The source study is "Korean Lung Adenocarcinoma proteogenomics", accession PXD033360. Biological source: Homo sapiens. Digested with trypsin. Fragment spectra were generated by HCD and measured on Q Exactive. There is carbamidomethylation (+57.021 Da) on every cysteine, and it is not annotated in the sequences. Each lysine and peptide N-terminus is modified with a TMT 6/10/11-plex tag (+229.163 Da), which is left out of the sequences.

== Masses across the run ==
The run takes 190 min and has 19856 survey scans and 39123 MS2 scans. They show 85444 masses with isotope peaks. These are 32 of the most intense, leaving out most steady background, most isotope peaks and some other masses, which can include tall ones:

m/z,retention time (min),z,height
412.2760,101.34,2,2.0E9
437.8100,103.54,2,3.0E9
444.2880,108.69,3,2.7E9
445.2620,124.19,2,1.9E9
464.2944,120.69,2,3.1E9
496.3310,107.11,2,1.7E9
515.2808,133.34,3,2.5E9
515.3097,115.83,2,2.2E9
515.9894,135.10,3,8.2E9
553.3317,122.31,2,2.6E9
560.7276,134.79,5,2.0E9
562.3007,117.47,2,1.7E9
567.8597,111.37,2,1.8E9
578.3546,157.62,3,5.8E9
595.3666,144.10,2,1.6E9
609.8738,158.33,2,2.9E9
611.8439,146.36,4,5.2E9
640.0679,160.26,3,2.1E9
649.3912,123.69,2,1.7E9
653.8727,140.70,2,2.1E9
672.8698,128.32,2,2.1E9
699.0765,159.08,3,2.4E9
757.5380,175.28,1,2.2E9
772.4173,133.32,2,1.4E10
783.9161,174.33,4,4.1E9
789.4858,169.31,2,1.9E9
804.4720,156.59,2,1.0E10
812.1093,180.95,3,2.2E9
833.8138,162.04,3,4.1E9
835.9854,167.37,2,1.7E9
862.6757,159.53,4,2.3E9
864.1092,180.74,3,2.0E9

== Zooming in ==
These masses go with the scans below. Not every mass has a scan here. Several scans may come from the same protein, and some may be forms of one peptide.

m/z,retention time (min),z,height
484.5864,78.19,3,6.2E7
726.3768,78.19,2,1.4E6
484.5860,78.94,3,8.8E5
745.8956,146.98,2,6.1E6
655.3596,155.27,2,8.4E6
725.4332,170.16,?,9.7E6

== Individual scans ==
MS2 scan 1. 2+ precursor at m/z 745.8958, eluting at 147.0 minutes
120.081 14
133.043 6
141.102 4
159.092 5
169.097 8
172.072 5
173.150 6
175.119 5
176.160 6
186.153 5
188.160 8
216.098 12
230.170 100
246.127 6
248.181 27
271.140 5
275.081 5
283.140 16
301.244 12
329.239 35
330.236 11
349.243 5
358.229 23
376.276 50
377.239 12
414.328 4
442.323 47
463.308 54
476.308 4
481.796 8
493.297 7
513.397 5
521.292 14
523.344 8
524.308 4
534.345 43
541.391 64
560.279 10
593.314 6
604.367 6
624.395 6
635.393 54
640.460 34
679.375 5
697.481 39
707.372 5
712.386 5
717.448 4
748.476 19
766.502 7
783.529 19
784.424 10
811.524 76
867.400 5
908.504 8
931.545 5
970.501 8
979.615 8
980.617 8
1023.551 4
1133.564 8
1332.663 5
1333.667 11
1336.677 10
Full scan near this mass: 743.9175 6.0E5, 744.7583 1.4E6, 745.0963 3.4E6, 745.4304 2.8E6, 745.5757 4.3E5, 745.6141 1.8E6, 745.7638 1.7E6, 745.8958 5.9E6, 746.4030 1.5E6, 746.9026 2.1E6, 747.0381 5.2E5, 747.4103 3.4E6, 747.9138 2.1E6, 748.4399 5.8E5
Possible sequences:
1. QYWCTFK - very high, 99%
Protein: Fermitin family homolog 2 (FERMT2, Q96AC1)
Fragment ions: F immonium 120.081; C(cam) immonium 133.043; W immonium 159.092; intact tag 230.170; a1 330.236; b1 358.229; y1 376.276; a2 493.297; b2 521.292; y2 523.344; y3 624.395; a3 679.375; b3 707.372; y4 784.424; b4 867.400; y5 970.501; y6 1133.564

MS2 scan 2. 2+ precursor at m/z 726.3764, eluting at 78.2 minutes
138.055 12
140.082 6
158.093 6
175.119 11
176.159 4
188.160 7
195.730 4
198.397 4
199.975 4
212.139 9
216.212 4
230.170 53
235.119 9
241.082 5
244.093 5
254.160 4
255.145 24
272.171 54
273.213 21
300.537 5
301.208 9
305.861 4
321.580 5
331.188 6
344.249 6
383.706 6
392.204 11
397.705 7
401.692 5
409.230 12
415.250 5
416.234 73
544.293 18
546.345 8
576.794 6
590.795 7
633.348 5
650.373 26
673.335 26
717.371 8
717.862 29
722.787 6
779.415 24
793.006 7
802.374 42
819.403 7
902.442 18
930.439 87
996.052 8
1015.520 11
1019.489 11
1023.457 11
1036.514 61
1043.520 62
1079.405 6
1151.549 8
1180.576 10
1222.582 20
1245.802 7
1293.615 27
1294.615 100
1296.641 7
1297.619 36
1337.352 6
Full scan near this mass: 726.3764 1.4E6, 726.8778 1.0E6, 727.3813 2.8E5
Possible sequences:
1. ADQEEQIHPR - very high, 99%
Protein: LIM domain and actin-binding protein 1 (LIMA1, Q9UHB6)
Fragment ions: y1-NH3 158.093; y1 175.119; intact tag 230.170; int(HP) 235.119; int(DQ) 244.093; y2-H2O 254.160; y2-NH3 255.145; y2 272.171; a1 273.213; b1 301.208; y3-NH3 392.204; y3 409.230; b2 416.234; b3 544.293; b8++ 590.795; y5-NH3 633.348; y5 650.373; b4 673.335; prec-H2O++ 717.371; prec-NH3++ 717.862; y6 779.415; b5 802.374; a6 902.442; b6 930.439; a7 1015.520; y8-NH3 1019.489; y8 1036.514; b7 1043.520; y9 1151.549; b8 1180.576

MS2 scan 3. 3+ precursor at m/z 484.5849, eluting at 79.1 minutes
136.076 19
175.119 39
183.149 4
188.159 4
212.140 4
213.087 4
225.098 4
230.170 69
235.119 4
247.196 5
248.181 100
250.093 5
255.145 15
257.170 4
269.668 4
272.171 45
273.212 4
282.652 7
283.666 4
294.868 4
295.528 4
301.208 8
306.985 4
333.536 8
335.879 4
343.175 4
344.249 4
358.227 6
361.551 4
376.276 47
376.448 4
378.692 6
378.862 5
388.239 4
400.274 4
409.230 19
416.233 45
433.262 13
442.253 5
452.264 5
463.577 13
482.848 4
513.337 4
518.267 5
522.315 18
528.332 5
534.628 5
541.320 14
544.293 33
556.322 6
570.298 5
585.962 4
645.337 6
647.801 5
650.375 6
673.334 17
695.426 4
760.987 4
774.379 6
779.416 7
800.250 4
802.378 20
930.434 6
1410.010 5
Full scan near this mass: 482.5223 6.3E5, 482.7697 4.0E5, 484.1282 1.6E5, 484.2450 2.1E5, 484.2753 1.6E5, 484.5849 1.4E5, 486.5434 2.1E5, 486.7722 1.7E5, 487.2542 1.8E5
The same neutral mass as scan 2, in a different charge state. Shared peaks include that scan's b4, b5, b6, y1, y2, y3, y5 and y6.
Possible sequences:
1. ADQEEQIHPR - very high, 99%
Protein: LIM domain and actin-binding protein 1 (LIMA1, Q9UHB6)
Fragment ions: y1 175.119; intact tag 230.170; y2-NH3 255.145; y2 272.171; a1 273.212; b1 301.208; a2 388.239; y3 409.230; b2 416.233; y4 522.315; b3 544.293; a4 645.337; y5 650.375; b4 673.334; a5 774.379; y6 779.416; b5 802.378; b6 930.434

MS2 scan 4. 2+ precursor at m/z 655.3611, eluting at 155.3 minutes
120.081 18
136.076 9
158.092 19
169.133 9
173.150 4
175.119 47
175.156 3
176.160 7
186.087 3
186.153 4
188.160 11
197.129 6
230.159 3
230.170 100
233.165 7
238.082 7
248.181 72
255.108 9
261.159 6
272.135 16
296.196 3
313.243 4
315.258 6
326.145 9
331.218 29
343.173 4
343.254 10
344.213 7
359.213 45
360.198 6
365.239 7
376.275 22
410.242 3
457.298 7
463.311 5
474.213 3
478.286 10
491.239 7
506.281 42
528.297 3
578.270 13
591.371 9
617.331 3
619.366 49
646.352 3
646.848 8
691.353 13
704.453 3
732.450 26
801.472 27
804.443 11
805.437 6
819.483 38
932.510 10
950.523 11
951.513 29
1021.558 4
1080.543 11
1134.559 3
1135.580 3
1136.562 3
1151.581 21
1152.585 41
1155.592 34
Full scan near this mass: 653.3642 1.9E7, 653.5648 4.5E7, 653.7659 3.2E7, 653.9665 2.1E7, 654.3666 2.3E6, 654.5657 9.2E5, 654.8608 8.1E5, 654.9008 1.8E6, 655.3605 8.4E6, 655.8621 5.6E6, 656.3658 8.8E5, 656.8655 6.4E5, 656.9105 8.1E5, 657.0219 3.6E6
Possible sequences:
1. EFLLSMANR - very high, 99%
Protein: Peptidyl-prolyl cis-trans isomerase G (PPIG, Q13427)
Fragment ions: F immonium 120.081; y1-NH3 158.092; y1 175.119; int(AN) 186.087; intact tag 230.170; int(FL-CO) 233.165; int(FL) 261.159; y2-NH3 272.135; a1 331.218; y3-NH3 343.173; b1 359.213; y3 360.198; y4-NH3 474.213; a2 478.286; y4 491.239; b2 506.281; y5 578.270; a3 591.371; b3 619.366; prec-H2O++ 646.352; prec-NH3++ 646.848; y6 691.353; a4 704.453; b4 732.450; b5-H2O 801.472; y7 804.443; b5 819.483; b6-H2O 932.510; b6 950.523; y8 951.513; b7 1021.558

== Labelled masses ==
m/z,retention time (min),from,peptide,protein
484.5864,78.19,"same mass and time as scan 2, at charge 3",ADQEEQIHPR,LIMA1
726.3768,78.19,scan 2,ADQEEQIHPR,LIMA1
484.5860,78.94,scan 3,ADQEEQIHPR,LIMA1
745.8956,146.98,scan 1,QYWCTFK,FERMT2
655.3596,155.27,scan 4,EFLLSMANR,PPIG
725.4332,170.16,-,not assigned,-